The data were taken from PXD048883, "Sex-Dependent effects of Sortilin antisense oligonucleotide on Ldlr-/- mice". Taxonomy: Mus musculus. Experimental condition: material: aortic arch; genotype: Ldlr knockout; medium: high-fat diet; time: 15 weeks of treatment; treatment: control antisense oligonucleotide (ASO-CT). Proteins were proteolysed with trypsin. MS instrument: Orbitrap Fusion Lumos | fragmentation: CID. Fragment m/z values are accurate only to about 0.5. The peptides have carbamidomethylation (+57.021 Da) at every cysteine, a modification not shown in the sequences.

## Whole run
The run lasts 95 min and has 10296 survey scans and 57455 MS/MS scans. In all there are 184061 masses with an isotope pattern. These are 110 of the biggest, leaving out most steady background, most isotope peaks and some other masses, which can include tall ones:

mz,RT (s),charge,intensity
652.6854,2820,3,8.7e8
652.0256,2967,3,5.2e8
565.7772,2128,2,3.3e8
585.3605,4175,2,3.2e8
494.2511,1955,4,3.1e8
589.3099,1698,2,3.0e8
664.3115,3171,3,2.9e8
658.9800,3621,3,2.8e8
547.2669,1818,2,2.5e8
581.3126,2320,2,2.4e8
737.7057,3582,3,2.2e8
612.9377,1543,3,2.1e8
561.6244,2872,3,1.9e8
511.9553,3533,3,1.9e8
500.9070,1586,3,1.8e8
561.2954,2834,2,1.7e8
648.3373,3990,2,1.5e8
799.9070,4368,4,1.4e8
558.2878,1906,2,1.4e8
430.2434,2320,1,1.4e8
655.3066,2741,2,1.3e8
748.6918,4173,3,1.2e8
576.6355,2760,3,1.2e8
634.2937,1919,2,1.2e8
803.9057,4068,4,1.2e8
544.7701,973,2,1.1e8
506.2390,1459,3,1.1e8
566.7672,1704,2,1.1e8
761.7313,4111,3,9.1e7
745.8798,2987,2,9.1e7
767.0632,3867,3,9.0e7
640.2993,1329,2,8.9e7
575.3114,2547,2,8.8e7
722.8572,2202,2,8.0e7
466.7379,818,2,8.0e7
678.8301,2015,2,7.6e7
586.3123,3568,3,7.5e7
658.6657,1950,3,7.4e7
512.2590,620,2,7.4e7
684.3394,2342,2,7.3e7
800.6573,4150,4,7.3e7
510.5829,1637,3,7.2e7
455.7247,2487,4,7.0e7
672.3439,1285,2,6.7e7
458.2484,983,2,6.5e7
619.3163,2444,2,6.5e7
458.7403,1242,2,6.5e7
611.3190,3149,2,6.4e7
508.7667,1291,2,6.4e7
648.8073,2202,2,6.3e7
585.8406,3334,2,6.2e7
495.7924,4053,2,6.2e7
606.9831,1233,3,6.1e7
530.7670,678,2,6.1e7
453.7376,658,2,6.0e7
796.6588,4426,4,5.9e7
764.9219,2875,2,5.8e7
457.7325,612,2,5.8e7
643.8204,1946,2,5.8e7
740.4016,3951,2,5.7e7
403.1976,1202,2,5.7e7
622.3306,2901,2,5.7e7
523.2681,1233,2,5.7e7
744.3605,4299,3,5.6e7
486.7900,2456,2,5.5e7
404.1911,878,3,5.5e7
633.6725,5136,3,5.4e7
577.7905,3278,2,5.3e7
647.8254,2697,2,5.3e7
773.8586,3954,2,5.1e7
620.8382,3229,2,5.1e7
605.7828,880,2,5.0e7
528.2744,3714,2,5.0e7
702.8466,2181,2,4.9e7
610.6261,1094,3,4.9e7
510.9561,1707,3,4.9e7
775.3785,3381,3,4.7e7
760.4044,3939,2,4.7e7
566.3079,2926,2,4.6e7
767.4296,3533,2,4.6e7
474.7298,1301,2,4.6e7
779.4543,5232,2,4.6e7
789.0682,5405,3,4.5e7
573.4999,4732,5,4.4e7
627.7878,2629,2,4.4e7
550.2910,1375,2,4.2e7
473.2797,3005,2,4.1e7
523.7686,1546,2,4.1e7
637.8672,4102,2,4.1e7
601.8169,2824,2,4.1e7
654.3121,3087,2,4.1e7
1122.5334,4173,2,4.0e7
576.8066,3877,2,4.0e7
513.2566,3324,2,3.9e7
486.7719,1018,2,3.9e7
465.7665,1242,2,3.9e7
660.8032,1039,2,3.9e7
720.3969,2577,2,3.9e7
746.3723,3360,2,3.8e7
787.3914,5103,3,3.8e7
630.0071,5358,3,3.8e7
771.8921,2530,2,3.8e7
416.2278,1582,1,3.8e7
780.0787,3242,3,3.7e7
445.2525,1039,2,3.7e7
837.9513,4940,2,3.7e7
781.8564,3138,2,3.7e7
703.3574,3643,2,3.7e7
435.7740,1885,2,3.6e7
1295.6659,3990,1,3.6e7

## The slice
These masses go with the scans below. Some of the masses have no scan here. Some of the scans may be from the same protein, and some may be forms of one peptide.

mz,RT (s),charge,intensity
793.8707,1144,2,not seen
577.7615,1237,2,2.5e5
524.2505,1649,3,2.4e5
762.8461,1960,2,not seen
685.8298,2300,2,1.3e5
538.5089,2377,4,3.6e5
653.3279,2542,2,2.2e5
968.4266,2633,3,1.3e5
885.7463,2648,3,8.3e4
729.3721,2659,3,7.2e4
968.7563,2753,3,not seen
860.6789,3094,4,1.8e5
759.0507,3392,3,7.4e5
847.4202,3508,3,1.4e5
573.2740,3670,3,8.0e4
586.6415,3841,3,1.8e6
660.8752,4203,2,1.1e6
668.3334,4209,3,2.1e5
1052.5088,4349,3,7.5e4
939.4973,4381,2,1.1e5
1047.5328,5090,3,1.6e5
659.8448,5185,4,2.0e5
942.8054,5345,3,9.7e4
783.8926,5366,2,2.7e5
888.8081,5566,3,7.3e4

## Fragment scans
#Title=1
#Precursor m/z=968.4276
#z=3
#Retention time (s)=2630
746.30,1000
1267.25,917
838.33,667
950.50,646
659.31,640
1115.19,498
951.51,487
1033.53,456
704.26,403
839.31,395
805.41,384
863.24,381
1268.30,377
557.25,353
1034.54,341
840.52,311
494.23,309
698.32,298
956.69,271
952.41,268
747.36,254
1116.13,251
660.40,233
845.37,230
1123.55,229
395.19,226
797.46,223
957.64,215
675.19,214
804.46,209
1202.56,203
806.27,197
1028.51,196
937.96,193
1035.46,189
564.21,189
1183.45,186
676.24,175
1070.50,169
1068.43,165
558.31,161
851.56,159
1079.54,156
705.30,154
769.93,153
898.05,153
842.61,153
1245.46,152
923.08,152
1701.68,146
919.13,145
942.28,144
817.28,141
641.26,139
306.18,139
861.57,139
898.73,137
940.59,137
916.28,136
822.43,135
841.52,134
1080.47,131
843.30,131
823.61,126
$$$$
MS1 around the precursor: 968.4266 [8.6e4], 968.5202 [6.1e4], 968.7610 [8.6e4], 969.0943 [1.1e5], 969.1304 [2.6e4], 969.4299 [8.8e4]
Peptide matches:
  LGEDPYYTENGGGQGYSSGPGASPETQGK 90%
Protein: Hematopoietic progenitor cell antigen CD34 (Cd34, Q64314)
Peak assignments:
659.31,y6
746.30,y7
817.28,y8
1028.51,y11
1202.56,y13
804.46,y17²⁺
861.57,y19²⁺
1033.53,y22²⁺
1115.19,y23²⁺
1245.46,y25²⁺
675.19,b6
838.33,b7
1068.43,b9
769.93,b15²⁺
1701.68,b16
851.56,b16²⁺
1079.54,b22²⁺
641.26,y6-H2O
494.23,b5-H2O
1070.50,b22-H2O²⁺
660.40,y6+i
747.36,y7+i
839.31,b7+i

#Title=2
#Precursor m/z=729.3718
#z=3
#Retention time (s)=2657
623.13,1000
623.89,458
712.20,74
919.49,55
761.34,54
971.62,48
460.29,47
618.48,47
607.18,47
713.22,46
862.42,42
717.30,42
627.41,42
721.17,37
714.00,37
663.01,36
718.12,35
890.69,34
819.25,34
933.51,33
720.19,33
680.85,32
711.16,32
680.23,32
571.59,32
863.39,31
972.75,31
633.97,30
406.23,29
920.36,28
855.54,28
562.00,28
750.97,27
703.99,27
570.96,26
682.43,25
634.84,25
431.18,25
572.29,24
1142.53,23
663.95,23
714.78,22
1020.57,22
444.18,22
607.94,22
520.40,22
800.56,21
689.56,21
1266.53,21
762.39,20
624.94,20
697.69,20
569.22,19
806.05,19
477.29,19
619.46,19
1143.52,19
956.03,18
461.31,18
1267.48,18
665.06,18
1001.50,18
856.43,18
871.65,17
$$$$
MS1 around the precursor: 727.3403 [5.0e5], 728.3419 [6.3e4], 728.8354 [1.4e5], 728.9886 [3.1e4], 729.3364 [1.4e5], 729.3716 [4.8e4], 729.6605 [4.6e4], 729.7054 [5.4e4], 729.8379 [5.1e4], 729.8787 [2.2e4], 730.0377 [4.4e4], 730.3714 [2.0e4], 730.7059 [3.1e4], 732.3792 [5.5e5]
Peptide matches:
  CLAVHPDM[Oxidation]VTIATGQVAGTTK 99%
Protein: Echinoderm microtubule-associated protein-like 2 (Eml2, Q7TNG5)
Peak assignments:
406.23,y4
761.34,y8
862.42,y9
933.51,y10
444.18,b4
570.96,b10²⁺
627.41,b11²⁺
663.01,b12²⁺
855.54,b16²⁺
919.49,b18²⁺
1020.57,b20²⁺
762.39,y8+i

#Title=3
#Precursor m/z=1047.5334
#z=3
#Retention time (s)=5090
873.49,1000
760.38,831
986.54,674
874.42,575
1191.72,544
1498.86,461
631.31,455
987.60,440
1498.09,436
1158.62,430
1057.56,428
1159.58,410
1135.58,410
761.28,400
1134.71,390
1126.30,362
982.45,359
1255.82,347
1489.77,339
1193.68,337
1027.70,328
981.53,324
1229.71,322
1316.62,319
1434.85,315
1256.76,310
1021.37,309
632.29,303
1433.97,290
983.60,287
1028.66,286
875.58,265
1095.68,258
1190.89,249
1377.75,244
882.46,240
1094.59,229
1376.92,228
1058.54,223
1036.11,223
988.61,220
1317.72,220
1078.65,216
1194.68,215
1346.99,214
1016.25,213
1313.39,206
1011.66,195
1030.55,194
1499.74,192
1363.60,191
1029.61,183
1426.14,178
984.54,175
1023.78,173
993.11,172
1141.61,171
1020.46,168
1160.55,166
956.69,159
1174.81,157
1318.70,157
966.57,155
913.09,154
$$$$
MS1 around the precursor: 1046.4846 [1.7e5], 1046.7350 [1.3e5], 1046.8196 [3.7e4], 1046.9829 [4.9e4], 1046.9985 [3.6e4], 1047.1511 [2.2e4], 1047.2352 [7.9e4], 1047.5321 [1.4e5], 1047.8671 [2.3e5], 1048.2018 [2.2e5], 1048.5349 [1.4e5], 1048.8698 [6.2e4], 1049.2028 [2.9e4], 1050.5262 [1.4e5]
Peptide matches:
  VNSLTHMVVIVDENSGESATALLEDQLQK 99%
Protein: Utrophin (Utrn, E9Q6R7)
Peak assignments:
631.31,y5
760.38,y6
873.49,y7
986.54,y8
1057.56,y9
1158.62,y10
1229.71,y11
1316.62,y12
882.46,b8
981.53,b9
1094.59,b10
1193.68,b11
913.09,b17²⁺
956.69,b18²⁺
1134.71,b22²⁺
1255.82,b24²⁺
1313.39,b25²⁺
1433.97,b27²⁺
1498.09,b28²⁺
1141.61,y10-NH3
761.28,y6+i
874.42,y7+i
987.60,y8+i
1058.54,y9+i
1194.68,b11+i
1317.72,y12+i

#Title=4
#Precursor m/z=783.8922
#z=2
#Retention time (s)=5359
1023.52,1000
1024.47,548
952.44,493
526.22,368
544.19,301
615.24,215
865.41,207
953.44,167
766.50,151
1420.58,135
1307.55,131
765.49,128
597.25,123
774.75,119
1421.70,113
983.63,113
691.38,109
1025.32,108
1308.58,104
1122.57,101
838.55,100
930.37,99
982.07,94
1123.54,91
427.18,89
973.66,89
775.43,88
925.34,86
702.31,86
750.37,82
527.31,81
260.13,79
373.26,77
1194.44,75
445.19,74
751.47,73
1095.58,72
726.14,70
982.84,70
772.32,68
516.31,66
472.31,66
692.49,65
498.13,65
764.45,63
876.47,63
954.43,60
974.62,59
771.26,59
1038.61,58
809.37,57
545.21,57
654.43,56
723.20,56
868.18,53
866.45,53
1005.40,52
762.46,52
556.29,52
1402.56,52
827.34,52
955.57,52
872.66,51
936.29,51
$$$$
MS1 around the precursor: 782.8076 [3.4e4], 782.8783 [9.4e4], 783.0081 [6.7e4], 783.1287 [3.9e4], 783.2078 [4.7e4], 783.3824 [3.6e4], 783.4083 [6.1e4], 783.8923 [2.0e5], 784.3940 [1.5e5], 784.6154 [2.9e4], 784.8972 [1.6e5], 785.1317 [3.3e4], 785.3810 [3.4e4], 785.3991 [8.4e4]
Peptide matches:
  DLDTVASDMM[Oxidation]VLLK 70%
  DLDTVASDM[Oxidation]MVLLK 25%
Protein: Retinoid-inducible serine carboxypeptidase (Scpep1, Q920A5)
Peak assignments (best match):
260.13,y2
373.26,y3
472.31,y4
750.37,y6
865.41,y7
952.44,y8
1023.52,y9
1122.57,y10
445.19,b4
544.19,b5
615.24,b6
702.31,b7
1194.44,b11
1307.55,b12
1420.58,b13
1005.40,y9-H2O
427.18,b4-H2O
526.22,b5-H2O
597.25,b6-H2O
930.37,b9-H2O
1402.56,b13-H2O
516.31,a5
774.75,precursor-H2O²⁺
527.31,b5-H2O+i
545.21,b5+i
866.45,y7+i
953.44,y8+i
1024.47,y9+i
1123.54,y10+i
1308.58,b12+i
1421.70,b13+i

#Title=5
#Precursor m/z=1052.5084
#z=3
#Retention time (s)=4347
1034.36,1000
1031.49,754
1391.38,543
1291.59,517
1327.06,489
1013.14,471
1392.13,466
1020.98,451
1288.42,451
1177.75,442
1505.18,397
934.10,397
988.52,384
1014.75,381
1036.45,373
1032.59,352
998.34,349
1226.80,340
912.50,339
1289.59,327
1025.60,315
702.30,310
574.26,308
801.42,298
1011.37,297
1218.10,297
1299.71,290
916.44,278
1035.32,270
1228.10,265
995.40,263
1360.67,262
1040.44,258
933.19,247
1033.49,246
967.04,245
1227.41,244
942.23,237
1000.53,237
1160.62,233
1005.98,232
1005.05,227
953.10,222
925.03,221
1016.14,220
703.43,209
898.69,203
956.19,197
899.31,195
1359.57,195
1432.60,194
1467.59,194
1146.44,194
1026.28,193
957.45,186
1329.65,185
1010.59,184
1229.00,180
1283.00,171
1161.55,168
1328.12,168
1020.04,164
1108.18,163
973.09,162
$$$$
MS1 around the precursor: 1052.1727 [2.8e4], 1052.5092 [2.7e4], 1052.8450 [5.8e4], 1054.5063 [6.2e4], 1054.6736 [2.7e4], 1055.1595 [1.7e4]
Peptide matches:
  RSTPDPEESPQELTDLAQETEVQAENIK via the M+1 peak 75%
  RSTPDPEESPQELTDLAQ[Deamidated]ETEVQAENIK 5%
  RSTPDPEESPQ[Deamidated]ELTDLAQETEVQAENIK 5%
Protein: Utrophin (Utrn, E9Q6R7)
Peak assignments (best match):
574.26,y5
702.30,y6
801.42,y7
1031.49,y9
1160.62,y10
1288.42,y11
1359.57,y12
1299.71,y23²⁺
898.69,b16²⁺
934.10,b17²⁺
998.34,b18²⁺
1177.75,b21²⁺
1226.80,b22²⁺
1291.59,b23²⁺
1327.06,b24²⁺
1391.38,b25²⁺
1505.18,b27²⁺
925.03,b17-H2O²⁺
1218.10,b22-H2O²⁺
1032.59,y9+i
1161.55,y10+i
1289.59,y11+i

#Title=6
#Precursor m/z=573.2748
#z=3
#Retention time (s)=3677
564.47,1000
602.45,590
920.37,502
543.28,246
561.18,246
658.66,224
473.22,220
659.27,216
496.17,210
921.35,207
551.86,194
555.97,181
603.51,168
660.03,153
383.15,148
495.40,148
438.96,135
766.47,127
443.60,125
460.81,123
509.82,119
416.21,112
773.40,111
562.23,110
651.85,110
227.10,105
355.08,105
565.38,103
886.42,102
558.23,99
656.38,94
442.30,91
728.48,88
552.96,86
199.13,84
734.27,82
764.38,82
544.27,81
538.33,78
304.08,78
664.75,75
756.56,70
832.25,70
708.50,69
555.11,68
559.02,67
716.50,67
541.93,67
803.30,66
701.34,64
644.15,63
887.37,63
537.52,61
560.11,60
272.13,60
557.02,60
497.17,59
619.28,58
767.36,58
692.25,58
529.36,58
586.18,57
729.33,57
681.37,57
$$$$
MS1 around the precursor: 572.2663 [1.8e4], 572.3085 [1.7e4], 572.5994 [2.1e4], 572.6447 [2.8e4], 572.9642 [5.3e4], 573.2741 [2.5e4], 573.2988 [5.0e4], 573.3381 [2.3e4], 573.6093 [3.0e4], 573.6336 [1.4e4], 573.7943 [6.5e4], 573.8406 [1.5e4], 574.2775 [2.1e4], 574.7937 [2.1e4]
Peptide matches:
  MDEEQAQIEEVLQR 90%
Protein: Utrophin (Utrn, E9Q6R7)
Peak assignments:
416.21,y3
773.40,y6
886.42,y7
543.28,y9²⁺
832.25,b7
473.22,b8²⁺
602.45,b10²⁺
651.85,b11²⁺
708.50,b12²⁺
887.37,y7+i

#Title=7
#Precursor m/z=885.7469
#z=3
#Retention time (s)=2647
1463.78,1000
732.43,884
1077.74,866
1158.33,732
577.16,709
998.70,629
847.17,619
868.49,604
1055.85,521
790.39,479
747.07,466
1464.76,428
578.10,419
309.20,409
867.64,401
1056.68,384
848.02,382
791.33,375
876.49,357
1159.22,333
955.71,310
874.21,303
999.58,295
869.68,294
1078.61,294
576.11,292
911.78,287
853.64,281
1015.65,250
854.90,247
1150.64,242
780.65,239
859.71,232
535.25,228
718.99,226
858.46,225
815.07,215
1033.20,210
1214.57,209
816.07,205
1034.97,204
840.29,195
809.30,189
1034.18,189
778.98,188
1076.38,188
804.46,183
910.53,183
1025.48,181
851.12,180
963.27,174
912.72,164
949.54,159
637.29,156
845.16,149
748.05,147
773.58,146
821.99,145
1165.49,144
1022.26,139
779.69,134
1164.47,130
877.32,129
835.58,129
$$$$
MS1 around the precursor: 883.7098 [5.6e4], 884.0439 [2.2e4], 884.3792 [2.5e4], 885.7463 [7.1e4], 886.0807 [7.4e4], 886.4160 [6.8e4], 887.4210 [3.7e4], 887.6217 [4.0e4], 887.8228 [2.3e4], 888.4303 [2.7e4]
Peptide matches:
  DPQCSASSELSGPSTPLHTSSPVQ[Deamidated]GK 40%
  DPQ[Deamidated]CSASSELSGPSTPLHTSSPVQGK 20%
  none of these 40%
Protein: Tensin-2 (Tns2, Q8CGB6), if the peptide is right
Peak assignments (best match):
804.46,y8
718.99,y14²⁺
911.78,y18²⁺
955.71,y19²⁺
998.70,y20²⁺
1034.97,y21²⁺
1077.74,y22²⁺
1158.33,y23²⁺

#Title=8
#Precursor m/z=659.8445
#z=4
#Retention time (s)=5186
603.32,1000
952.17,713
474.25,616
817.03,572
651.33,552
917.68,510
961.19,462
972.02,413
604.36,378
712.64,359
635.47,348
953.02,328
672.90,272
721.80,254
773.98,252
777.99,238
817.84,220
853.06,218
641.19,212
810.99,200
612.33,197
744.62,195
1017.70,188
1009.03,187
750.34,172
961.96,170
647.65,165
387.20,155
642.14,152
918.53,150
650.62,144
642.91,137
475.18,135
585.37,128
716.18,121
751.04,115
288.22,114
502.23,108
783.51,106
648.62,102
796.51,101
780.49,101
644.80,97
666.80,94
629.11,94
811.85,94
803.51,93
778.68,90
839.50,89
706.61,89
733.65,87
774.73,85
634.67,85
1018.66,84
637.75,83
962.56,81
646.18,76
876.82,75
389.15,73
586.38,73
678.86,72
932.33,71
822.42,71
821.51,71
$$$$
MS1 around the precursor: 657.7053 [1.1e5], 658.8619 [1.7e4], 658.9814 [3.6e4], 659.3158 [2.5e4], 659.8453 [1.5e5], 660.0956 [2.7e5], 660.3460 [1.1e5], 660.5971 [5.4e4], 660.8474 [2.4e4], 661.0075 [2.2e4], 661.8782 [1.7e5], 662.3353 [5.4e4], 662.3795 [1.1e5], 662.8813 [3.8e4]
Peptide matches:
  STEALPERAEAVHEALESLESVLR 99%
Protein: Utrophin (Utrn, E9Q6R7)
Peak assignments:
288.22,y2
387.20,y3
474.25,y4
603.32,y5
803.51,y7
932.33,y8
876.82,y16²⁺
712.64,y19³⁺
773.98,y21³⁺
817.03,y22³⁺
389.15,b4
502.23,b5
796.51,b15²⁺
853.06,b16²⁺
917.68,b17²⁺
961.19,b18²⁺
1017.70,b19²⁺
678.86,b19³⁺
821.51,b23³⁺
952.17,b18-H2O²⁺
585.37,y5-H2O or y16³⁺
475.18,y4+i
604.36,y5+i

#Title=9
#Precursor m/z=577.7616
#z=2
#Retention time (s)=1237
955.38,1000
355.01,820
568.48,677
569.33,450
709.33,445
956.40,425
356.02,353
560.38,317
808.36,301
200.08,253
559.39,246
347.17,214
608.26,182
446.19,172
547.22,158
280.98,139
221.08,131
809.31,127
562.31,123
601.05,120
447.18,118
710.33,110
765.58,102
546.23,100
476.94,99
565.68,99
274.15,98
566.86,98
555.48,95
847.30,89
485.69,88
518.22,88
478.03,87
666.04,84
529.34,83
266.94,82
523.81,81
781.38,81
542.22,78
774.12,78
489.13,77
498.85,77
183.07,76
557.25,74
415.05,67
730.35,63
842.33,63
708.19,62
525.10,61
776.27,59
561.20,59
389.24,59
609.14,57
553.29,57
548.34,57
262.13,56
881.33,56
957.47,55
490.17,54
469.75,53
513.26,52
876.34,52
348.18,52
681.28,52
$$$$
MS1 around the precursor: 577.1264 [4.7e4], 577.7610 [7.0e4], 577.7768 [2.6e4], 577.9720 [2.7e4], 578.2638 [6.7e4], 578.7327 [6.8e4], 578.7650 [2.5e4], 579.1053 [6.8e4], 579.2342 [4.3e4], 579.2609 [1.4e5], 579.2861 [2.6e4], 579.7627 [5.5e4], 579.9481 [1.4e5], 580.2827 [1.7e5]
Peptide matches:
  AQFVTCGQ[Deamidated]DK 95%
Protein: Echinoderm microtubule-associated protein-like 2 (Eml2, Q7TNG5)
Peak assignments:
262.13,y2
608.26,y5
709.33,y6
355.01,y6²⁺
808.36,y7
955.38,y8
542.22,y9²⁺
200.08,b2
347.17,b3
446.19,b4
547.22,b5
183.07,b2-NH3
529.34,b5-H2O
876.34,b8-NH3
568.48,precursor-H2O²⁺
548.34,b5+i
609.14,y5+i
710.33,y6+i
809.31,y7+i
956.40,y8+i

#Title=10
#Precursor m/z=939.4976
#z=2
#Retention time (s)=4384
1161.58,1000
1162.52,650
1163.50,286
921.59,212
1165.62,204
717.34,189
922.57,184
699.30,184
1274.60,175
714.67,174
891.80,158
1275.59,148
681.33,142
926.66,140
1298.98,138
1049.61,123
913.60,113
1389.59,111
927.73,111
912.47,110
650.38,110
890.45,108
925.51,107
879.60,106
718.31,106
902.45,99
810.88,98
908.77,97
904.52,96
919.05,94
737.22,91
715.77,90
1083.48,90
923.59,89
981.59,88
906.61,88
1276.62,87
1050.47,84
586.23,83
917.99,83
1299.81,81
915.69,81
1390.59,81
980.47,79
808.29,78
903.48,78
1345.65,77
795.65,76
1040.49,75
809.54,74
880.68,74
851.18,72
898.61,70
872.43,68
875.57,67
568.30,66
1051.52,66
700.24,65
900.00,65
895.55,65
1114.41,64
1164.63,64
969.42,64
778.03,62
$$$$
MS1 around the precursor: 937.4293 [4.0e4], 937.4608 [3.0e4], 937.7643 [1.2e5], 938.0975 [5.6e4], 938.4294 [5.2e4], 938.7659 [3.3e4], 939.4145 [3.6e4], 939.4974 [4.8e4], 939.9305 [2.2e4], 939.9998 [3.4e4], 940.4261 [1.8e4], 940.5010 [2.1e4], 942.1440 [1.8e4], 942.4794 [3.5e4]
Peptide matches:
  SGITSSALPADYLVEINK 90%
Protein: Utrophin (Utrn, E9Q6R7)
Peak assignments:
1161.58,y10
1274.60,y11
1345.65,y12
810.88,y15²⁺
717.34,b8
586.23,b7-H2O
699.30,b8-H2O
700.24,b8-H2O+i
718.31,b8+i
1162.52,y10+i
1275.59,y11+i

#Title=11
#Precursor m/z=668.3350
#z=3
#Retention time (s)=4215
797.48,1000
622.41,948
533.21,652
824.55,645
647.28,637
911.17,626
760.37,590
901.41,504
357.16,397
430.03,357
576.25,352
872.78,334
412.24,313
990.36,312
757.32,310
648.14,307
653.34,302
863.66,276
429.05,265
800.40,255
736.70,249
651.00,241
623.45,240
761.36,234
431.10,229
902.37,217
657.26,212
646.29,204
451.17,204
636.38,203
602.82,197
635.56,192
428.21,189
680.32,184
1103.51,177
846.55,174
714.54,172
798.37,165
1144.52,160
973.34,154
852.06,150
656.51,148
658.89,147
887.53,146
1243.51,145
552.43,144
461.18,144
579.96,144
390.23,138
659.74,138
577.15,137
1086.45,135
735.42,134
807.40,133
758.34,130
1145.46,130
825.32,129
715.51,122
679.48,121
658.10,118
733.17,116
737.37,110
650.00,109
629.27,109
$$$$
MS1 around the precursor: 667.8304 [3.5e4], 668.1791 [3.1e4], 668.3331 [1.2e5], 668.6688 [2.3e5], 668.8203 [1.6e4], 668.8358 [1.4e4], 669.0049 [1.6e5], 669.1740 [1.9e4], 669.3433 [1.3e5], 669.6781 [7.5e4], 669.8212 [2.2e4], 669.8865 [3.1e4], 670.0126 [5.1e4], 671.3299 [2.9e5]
Peptide matches:
  WLQEAETTANVLADASQR 99%
Protein: Utrophin (Utrn, E9Q6R7)
Peak assignments:
390.23,y3
461.18,y4
576.25,y5
647.28,y6
760.37,y7
973.34,y9
428.21,b3
757.32,b6
1144.52,b10
1243.51,b11
622.41,b11²⁺
714.54,b13²⁺
807.40,b15²⁺
629.27,y6-H2O
577.15,y5+i
648.14,y6+i
758.34,b6+i
761.36,y7+i

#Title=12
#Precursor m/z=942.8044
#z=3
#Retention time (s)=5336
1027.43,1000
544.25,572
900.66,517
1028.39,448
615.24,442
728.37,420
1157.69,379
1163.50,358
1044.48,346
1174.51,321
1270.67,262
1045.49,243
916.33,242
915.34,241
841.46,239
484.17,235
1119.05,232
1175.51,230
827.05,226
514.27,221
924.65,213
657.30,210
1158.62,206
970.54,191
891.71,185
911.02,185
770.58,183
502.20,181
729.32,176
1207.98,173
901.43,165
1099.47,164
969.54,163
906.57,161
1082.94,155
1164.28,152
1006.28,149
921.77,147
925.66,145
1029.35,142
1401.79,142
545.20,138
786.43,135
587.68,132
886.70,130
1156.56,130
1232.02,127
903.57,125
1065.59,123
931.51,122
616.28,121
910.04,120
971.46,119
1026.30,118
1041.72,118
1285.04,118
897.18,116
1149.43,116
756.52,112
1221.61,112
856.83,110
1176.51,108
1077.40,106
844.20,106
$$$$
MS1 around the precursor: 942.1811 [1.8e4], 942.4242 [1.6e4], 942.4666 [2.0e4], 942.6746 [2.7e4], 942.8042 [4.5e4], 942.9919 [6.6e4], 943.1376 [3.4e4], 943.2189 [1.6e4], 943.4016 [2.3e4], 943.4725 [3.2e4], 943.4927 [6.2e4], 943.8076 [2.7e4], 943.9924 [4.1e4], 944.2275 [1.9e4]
Peptide matches:
  EVLSGFHVVLEDTLLFPEGGGQPDDR 60%
  none of these 40%
Protein: Alanyl-tRNA editing protein Aarsd1 (Aarsd1, Q3THG9), if the peptide is right
Peak assignments:
502.20,y4
1027.43,y10
1174.51,y11
770.58,b14²⁺
827.05,b15²⁺
900.66,b16²⁺
1163.50,b22²⁺
484.17,y4-H2O
1156.56,y11-H2O
615.24,b6-H2O
891.71,b16-H2O²⁺
616.28,b6-H2O+i
1028.39,y10+i
1175.51,y11+i

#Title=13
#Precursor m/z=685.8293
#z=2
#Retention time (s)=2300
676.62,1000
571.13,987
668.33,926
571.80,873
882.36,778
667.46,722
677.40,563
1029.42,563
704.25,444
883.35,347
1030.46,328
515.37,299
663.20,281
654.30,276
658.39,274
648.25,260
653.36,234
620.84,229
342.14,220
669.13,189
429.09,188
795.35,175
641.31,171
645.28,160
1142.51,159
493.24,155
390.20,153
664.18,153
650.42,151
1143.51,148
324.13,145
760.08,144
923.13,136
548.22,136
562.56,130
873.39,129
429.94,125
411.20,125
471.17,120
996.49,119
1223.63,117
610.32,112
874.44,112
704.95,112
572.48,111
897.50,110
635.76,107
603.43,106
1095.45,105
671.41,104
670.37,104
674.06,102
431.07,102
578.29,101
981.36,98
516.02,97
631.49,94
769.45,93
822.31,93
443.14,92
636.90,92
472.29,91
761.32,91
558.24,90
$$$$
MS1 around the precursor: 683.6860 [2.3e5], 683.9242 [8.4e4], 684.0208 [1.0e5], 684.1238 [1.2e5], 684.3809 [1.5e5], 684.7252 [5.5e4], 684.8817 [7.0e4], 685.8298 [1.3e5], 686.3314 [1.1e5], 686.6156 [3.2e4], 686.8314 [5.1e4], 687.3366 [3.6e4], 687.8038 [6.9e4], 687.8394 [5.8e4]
Peptide matches:
  EVIFSM[Oxidation]EEGSVK 99%
Protein: Echinoderm microtubule-associated protein-like 2 (Eml2, Q7TNG5)
Peak assignments:
390.20,y4
648.25,y6
795.35,y7
882.36,y8
1029.42,y9
515.37,y9²⁺
1142.51,y10
571.80,y10²⁺
342.14,b3
981.36,b8
324.13,b3-H2O
471.17,b4-H2O
558.24,b5-H2O
548.22,a5
676.62,precursor-H2O²⁺
883.35,y8+i
1030.46,y9+i

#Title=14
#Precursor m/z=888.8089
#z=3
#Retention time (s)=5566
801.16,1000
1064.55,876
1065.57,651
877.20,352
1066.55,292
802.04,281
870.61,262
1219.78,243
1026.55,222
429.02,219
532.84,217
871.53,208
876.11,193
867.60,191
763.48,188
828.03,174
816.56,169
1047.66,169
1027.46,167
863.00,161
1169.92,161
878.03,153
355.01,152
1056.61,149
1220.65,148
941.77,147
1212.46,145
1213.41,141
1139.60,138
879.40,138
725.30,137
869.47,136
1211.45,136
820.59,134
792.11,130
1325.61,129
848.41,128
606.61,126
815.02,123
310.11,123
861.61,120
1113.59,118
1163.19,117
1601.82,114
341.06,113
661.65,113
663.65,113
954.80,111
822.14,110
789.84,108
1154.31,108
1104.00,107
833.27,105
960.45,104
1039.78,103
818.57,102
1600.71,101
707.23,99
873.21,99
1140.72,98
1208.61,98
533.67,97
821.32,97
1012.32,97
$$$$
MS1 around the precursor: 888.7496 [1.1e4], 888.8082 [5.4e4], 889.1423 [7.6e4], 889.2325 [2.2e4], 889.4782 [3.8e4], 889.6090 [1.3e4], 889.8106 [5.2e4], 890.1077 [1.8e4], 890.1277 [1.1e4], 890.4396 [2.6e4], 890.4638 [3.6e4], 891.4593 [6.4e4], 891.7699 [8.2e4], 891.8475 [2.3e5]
Peptide matches:
  ILLTLDDIELSLNM[Oxidation]PELNTTVYK 90%
Protein: Utrophin (Utrn, E9Q6R7)
Peak assignments:
310.11,y2
725.30,y6
1064.55,y9
532.84,y9²⁺
1211.45,y10
1325.61,y11
663.65,y11²⁺
763.48,y13²⁺
1163.19,y20²⁺
1219.78,y21²⁺
1026.55,b9
1139.60,b10
1600.71,b14
801.16,b14²⁺
792.11,b14-H2O²⁺
1027.46,b9+i
1065.57,y9+i
1140.72,b10+i
1601.82,b14+i

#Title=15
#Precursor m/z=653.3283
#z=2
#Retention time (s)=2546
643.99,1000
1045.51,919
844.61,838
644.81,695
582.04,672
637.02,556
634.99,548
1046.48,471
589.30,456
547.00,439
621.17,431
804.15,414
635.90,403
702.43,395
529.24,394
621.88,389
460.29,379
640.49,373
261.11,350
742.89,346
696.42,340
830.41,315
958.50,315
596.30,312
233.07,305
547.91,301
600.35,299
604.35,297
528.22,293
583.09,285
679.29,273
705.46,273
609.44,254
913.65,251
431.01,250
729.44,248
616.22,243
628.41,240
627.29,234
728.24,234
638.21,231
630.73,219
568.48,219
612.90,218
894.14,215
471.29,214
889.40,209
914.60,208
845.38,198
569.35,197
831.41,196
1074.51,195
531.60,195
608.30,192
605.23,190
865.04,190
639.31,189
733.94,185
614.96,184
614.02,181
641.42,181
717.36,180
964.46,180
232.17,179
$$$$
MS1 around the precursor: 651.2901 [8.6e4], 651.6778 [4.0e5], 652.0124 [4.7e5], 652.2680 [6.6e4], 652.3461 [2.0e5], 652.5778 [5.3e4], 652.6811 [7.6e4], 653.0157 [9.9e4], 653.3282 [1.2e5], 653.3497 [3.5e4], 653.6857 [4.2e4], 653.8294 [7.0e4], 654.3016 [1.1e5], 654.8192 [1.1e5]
Peptide matches:
  M[Oxidation]ISQQLEDLGR 99%
Protein: Utrophin (Utrn, E9Q6R7)
Peak assignments:
232.17,y2
460.29,y4
589.30,y5
702.43,y6
830.41,y7
958.50,y8
1045.51,y9
261.11,b2
604.35,b5
717.36,b6
1074.51,b9
233.07,a2
643.99,precursor-H2O²⁺
831.41,y7+i
1046.48,y9+i

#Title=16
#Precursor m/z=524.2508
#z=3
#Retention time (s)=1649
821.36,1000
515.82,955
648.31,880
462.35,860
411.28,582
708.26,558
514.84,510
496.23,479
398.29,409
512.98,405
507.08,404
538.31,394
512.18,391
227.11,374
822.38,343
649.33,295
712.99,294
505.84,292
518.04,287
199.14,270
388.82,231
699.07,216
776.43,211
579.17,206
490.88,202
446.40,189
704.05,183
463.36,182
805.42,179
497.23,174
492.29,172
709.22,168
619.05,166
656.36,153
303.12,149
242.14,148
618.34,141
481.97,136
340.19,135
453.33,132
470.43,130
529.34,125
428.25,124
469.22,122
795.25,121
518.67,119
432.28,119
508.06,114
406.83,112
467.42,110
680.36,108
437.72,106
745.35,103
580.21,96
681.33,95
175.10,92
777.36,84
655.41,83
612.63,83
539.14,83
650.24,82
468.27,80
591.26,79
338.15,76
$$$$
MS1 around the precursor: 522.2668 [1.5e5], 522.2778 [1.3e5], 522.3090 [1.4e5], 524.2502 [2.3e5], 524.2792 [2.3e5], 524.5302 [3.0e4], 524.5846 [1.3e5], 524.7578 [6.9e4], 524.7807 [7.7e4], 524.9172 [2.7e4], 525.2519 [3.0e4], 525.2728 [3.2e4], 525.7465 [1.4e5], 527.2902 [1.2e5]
Peptide matches:
  AGHMVPSDQGEMALK 99%
Protein: Retinoid-inducible serine carboxypeptidase (Scpep1, Q920A5)
Peak assignments:
591.26,y5
648.31,y6
776.43,y7
388.82,y7²⁺
446.40,y8²⁺
538.31,y10²⁺
199.14,b4²⁺
496.23,b5
680.36,b7
795.25,b8
398.29,b8²⁺
490.88,b10²⁺
656.36,b13²⁺
462.35,y4 or b9²⁺
712.99,b14²⁺ or y13-H2O²⁺
497.23,b5+i
649.33,y6+i
777.36,y7+i

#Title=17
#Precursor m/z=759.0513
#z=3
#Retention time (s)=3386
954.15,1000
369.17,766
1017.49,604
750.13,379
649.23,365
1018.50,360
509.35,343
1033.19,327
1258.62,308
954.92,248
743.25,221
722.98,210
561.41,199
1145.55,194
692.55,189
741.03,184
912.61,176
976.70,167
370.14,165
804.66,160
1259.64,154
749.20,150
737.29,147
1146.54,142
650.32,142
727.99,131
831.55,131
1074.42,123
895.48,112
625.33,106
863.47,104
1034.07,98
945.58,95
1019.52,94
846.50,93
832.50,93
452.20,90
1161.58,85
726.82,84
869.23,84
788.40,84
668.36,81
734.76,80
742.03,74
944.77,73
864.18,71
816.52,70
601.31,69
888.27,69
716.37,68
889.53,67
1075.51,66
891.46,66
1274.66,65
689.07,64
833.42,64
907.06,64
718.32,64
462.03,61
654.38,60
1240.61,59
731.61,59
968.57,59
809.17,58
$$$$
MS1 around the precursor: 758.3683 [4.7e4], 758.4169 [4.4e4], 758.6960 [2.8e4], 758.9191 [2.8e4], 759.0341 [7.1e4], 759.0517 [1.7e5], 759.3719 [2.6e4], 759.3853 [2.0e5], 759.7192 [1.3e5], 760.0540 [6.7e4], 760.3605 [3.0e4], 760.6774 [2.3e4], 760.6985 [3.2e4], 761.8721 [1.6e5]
Peptide matches:
  PIIQSEYGADAIPGIHEDPPR 99%
Protein: Beta-glucuronidase (Gusb, P12265)
Peak assignments:
369.17,y3
863.47,y7
1017.49,y9
509.35,y9²⁺
601.31,y11²⁺
722.98,y14²⁺
804.66,y15²⁺
869.23,y16²⁺
912.61,y17²⁺
976.70,y18²⁺
1033.19,y19²⁺
689.07,y19³⁺
726.82,y20³⁺
452.20,b4
668.36,b6
831.55,b7
1074.42,b10
1145.55,b11
1258.62,b12
954.15,b18²⁺
1240.61,b12-H2O
370.14,y3+i
1018.50,y9+i
1075.51,b10+i
1146.54,b11+i
1259.64,b12+i

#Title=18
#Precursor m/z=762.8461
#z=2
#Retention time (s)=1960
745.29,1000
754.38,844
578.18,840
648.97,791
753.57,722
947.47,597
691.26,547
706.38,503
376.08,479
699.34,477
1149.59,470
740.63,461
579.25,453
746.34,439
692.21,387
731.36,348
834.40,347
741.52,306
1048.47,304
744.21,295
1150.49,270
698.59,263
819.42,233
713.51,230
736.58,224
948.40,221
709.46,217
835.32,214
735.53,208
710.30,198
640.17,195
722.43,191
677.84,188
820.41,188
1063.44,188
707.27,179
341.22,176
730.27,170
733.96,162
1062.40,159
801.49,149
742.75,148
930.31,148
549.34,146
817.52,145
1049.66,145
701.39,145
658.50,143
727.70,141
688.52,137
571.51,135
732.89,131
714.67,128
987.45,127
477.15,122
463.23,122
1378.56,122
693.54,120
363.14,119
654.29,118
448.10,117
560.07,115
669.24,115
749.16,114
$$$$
Peptide matches:
  DIM[Oxidation]SDLQQTNSEK 99%
Protein: Utrophin (Utrn, E9Q6R7)
Peak assignments:
363.14,y3
477.15,y4
706.38,y6
834.40,y7
947.47,y8
1062.40,y9
1149.59,y10
648.97,y11²⁺
376.08,b3
463.23,b4
578.18,b5
691.26,b6
819.42,b7
1048.47,b9
1378.56,b12
930.31,b8-NH3
753.57,precursor-H2O²⁺
707.27,y6+i
835.32,y7+i
948.40,y8+i
1049.66,b9+i
1150.49,y10+i

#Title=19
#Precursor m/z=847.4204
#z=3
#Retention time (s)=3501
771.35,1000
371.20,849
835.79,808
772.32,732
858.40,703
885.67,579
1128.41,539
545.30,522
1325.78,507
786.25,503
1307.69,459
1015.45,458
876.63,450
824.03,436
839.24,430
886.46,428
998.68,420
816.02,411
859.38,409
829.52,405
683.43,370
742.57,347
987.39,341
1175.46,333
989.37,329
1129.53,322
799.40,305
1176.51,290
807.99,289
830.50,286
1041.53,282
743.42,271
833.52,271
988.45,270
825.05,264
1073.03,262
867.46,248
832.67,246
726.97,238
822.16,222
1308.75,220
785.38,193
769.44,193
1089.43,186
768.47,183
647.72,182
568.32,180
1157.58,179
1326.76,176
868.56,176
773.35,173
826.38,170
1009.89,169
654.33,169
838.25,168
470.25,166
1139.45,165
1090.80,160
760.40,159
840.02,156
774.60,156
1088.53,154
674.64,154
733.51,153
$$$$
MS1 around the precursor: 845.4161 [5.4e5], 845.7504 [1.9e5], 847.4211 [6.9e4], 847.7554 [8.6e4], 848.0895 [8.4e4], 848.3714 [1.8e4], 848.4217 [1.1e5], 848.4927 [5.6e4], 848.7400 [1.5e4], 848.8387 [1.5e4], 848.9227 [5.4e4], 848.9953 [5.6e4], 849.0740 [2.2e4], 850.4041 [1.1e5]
Peptide matches:
  YPLSGHLASTGPLASTESPEPSWR 99%
Protein: Tensin-2 (Tns2, Q8CGB6)
Peak assignments:
545.30,y4
771.35,y6
858.40,y7
987.39,y8
1088.53,y9
1175.46,y10
807.99,y15²⁺
647.72,b13²⁺
683.43,b14²⁺
726.97,b15²⁺
885.67,b18²⁺
998.68,b20²⁺
1090.80,b22²⁺
1157.58,y10-H2O
768.47,b16-H2O²⁺ or b7
859.38,y7+i
988.45,y8+i
1176.51,y10+i

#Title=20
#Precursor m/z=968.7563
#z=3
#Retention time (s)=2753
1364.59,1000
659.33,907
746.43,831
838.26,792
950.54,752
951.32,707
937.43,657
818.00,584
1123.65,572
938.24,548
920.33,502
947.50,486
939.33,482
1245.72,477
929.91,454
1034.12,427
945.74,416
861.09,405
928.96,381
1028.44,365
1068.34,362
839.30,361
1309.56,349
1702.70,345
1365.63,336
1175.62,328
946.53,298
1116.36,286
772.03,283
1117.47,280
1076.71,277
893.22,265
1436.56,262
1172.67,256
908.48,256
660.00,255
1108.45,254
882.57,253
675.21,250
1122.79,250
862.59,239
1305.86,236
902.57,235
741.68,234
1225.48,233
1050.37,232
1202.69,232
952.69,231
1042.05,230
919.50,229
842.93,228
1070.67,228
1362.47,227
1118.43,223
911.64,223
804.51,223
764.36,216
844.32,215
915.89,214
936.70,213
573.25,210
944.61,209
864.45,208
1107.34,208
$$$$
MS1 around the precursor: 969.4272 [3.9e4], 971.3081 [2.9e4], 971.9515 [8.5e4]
Compared with scan 1, the neutral mass is about 0.99 Da heavier. Recurring here: scan 1's b6, b7, b9, y6, y7, y11, y17²⁺ and y25²⁺.
Peptide matches:
  LGEDPYYTEN[Deamidated]GGGQGYSSGPGASPETQGK 85%
  none of these 15%
Protein: Hematopoietic progenitor cell antigen CD34 (Cd34, Q64314)
Peak assignments:
659.33,y6
746.43,y7
1028.44,y11
804.51,y17²⁺
1034.12,y22²⁺
1245.72,y25²⁺
675.21,b6
838.26,b7
1068.34,b9
741.68,b14²⁺
1702.70,b16
1123.65,b23²⁺
1050.37,b9-H2O
842.93,b16-H2O²⁺
929.91,b18-H2O²⁺
839.30,b7+i

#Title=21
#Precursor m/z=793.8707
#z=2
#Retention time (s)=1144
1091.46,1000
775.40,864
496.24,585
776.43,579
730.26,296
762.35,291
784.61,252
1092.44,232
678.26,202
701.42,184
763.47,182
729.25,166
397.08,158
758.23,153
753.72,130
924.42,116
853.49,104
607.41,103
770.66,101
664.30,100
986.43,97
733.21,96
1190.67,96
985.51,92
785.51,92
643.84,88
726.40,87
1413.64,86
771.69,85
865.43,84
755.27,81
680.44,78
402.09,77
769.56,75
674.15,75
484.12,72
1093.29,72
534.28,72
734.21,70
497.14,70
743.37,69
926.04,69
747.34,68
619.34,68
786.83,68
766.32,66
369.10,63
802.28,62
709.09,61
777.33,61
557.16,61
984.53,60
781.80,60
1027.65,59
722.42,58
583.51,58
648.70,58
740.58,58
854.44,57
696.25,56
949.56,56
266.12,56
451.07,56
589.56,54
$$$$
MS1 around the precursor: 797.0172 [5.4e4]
Against scan 16, the neutral mass is about 16.00 Da heavier. Recurring here: scan 16's b5 and b7. Moved by the same mass: scan 16's y5 to 607.41, y6 to 664.30.
Peptide matches:
  AGHMVPSDQGEM[Oxidation]ALK 99%
Protein: Retinoid-inducible serine carboxypeptidase (Scpep1, Q920A5)
Peak assignments:
607.41,y5
664.30,y6
1091.46,y10
1190.67,y11
730.26,y13²⁺
758.23,y14²⁺
266.12,b3
397.08,b4
496.24,b5
680.44,b7
775.40,y7-NH3
369.10,a4
784.61,precursor-H2O²⁺
497.14,b5+i

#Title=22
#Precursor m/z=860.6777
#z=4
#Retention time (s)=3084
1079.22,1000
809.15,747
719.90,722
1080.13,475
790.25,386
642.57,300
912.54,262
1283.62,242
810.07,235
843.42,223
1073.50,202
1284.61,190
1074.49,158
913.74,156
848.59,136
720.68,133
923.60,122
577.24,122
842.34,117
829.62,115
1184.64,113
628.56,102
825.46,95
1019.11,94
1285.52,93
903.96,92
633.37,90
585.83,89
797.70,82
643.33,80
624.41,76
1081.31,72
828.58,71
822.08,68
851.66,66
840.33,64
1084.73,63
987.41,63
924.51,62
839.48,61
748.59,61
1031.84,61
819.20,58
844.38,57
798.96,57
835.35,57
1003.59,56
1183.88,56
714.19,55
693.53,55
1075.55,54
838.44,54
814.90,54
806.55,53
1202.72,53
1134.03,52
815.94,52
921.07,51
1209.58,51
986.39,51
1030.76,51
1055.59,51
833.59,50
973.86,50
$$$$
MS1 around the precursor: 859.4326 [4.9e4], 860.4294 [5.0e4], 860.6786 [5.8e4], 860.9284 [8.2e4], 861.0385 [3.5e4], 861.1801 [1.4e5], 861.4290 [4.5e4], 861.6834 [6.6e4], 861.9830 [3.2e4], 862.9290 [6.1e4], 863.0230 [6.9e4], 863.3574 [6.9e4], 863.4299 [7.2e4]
Peptide matches:
  STNQHVTFASPLPDVTQPPEHPLQENQSNVK 90%
Protein: Tensin-2 (Tns2, Q8CGB6)
Peak assignments:
809.15,y14²⁺
923.60,y16²⁺
1079.22,y19²⁺
719.90,y19³⁺
986.39,b9
1073.50,b10
585.83,b11²⁺
1283.62,b12
642.57,b12²⁺
797.70,b15²⁺
848.59,b16²⁺
912.54,b17²⁺
1055.59,b10-H2O
1074.49,b10+i
1284.61,b12+i

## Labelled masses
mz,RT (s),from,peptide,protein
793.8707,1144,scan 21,AGHMVPSDQGEM[Oxidation]ALK,Scpep1
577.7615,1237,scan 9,AQFVTCGQ[Deamidated]DK,Eml2
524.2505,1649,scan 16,AGHMVPSDQGEMALK,Scpep1
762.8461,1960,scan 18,DIM[Oxidation]SDLQQTNSEK,Utrn
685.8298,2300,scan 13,EVIFSM[Oxidation]EEGSVK,Eml2
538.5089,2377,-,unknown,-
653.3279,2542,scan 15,M[Oxidation]ISQQLEDLGR,Utrn
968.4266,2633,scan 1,LGEDPYYTENGGGQGYSSGPGASPETQGK,Cd34
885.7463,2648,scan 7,DPQCSASSELSGPSTPLHTSSPVQ[Deamidated]GK (only a guess),"Tns2, if the peptide is right"
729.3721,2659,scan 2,CLAVHPDM[Oxidation]VTIATGQVAGTTK,Eml2
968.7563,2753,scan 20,LGEDPYYTEN[Deamidated]GGGQGYSSGPGASPETQGK,Cd34
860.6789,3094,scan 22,STNQHVTFASPLPDVTQPPEHPLQENQSNVK,Tns2
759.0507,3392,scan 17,PIIQSEYGADAIPGIHEDPPR,Gusb
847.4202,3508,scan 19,YPLSGHLASTGPLASTESPEPSWR,Tns2
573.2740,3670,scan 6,MDEEQAQIEEVLQR,Utrn
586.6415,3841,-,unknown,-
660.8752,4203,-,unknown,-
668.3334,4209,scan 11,WLQEAETTANVLADASQR,Utrn
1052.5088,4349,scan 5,RSTPDPEESPQELTDLAQETEVQAENIK via the M+1 peak (uncertain),Utrn
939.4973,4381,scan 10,SGITSSALPADYLVEINK,Utrn
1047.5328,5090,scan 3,VNSLTHMVVIVDENSGESATALLEDQLQK,Utrn
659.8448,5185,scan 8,STEALPERAEAVHEALESLESVLR,Utrn
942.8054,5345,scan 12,EVLSGFHVVLEDTLLFPEGGGQPDDR (uncertain),"Aarsd1, if the peptide is right"
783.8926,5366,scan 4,DLDTVASDMM[Oxidation]VLLK (site uncertain),Scpep1
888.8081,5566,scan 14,ILLTLDDIELSLNM[Oxidation]PELNTTVYK,Utrn

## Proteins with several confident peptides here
- Scans 2, 9 and 13: 3 peptides of Echinoderm microtubule-associated protein-like 2 (Eml2, Q7TNG5). These scans cover residues 11-22, 110-130 and 390-399 of its 649 residues.
- Scans 3, 5, 6, 8, 10, 11, 14, 15 and 18: 9 peptides of Utrophin (Utrn, E9Q6R7). These scans cover residues 142-154, 477-505, 782-792, 1258-1281, 1802-1815, 1861-1901, 2110-2137 and 2456-2473 of its 3430 residues.
- Scans 4, 16 and 21: 2 peptides of Retinoid-inducible serine carboxypeptidase (Scpep1, Q920A5). These scans cover residues 134-147 and 429-443 of its 452 residues.
- Scans 19 and 22: 2 peptides of Tensin-2 (Tns2, Q8CGB6). These scans cover residues 857-880 and 1092-1122 of its 1400 residues. Scan 7 may belong here too.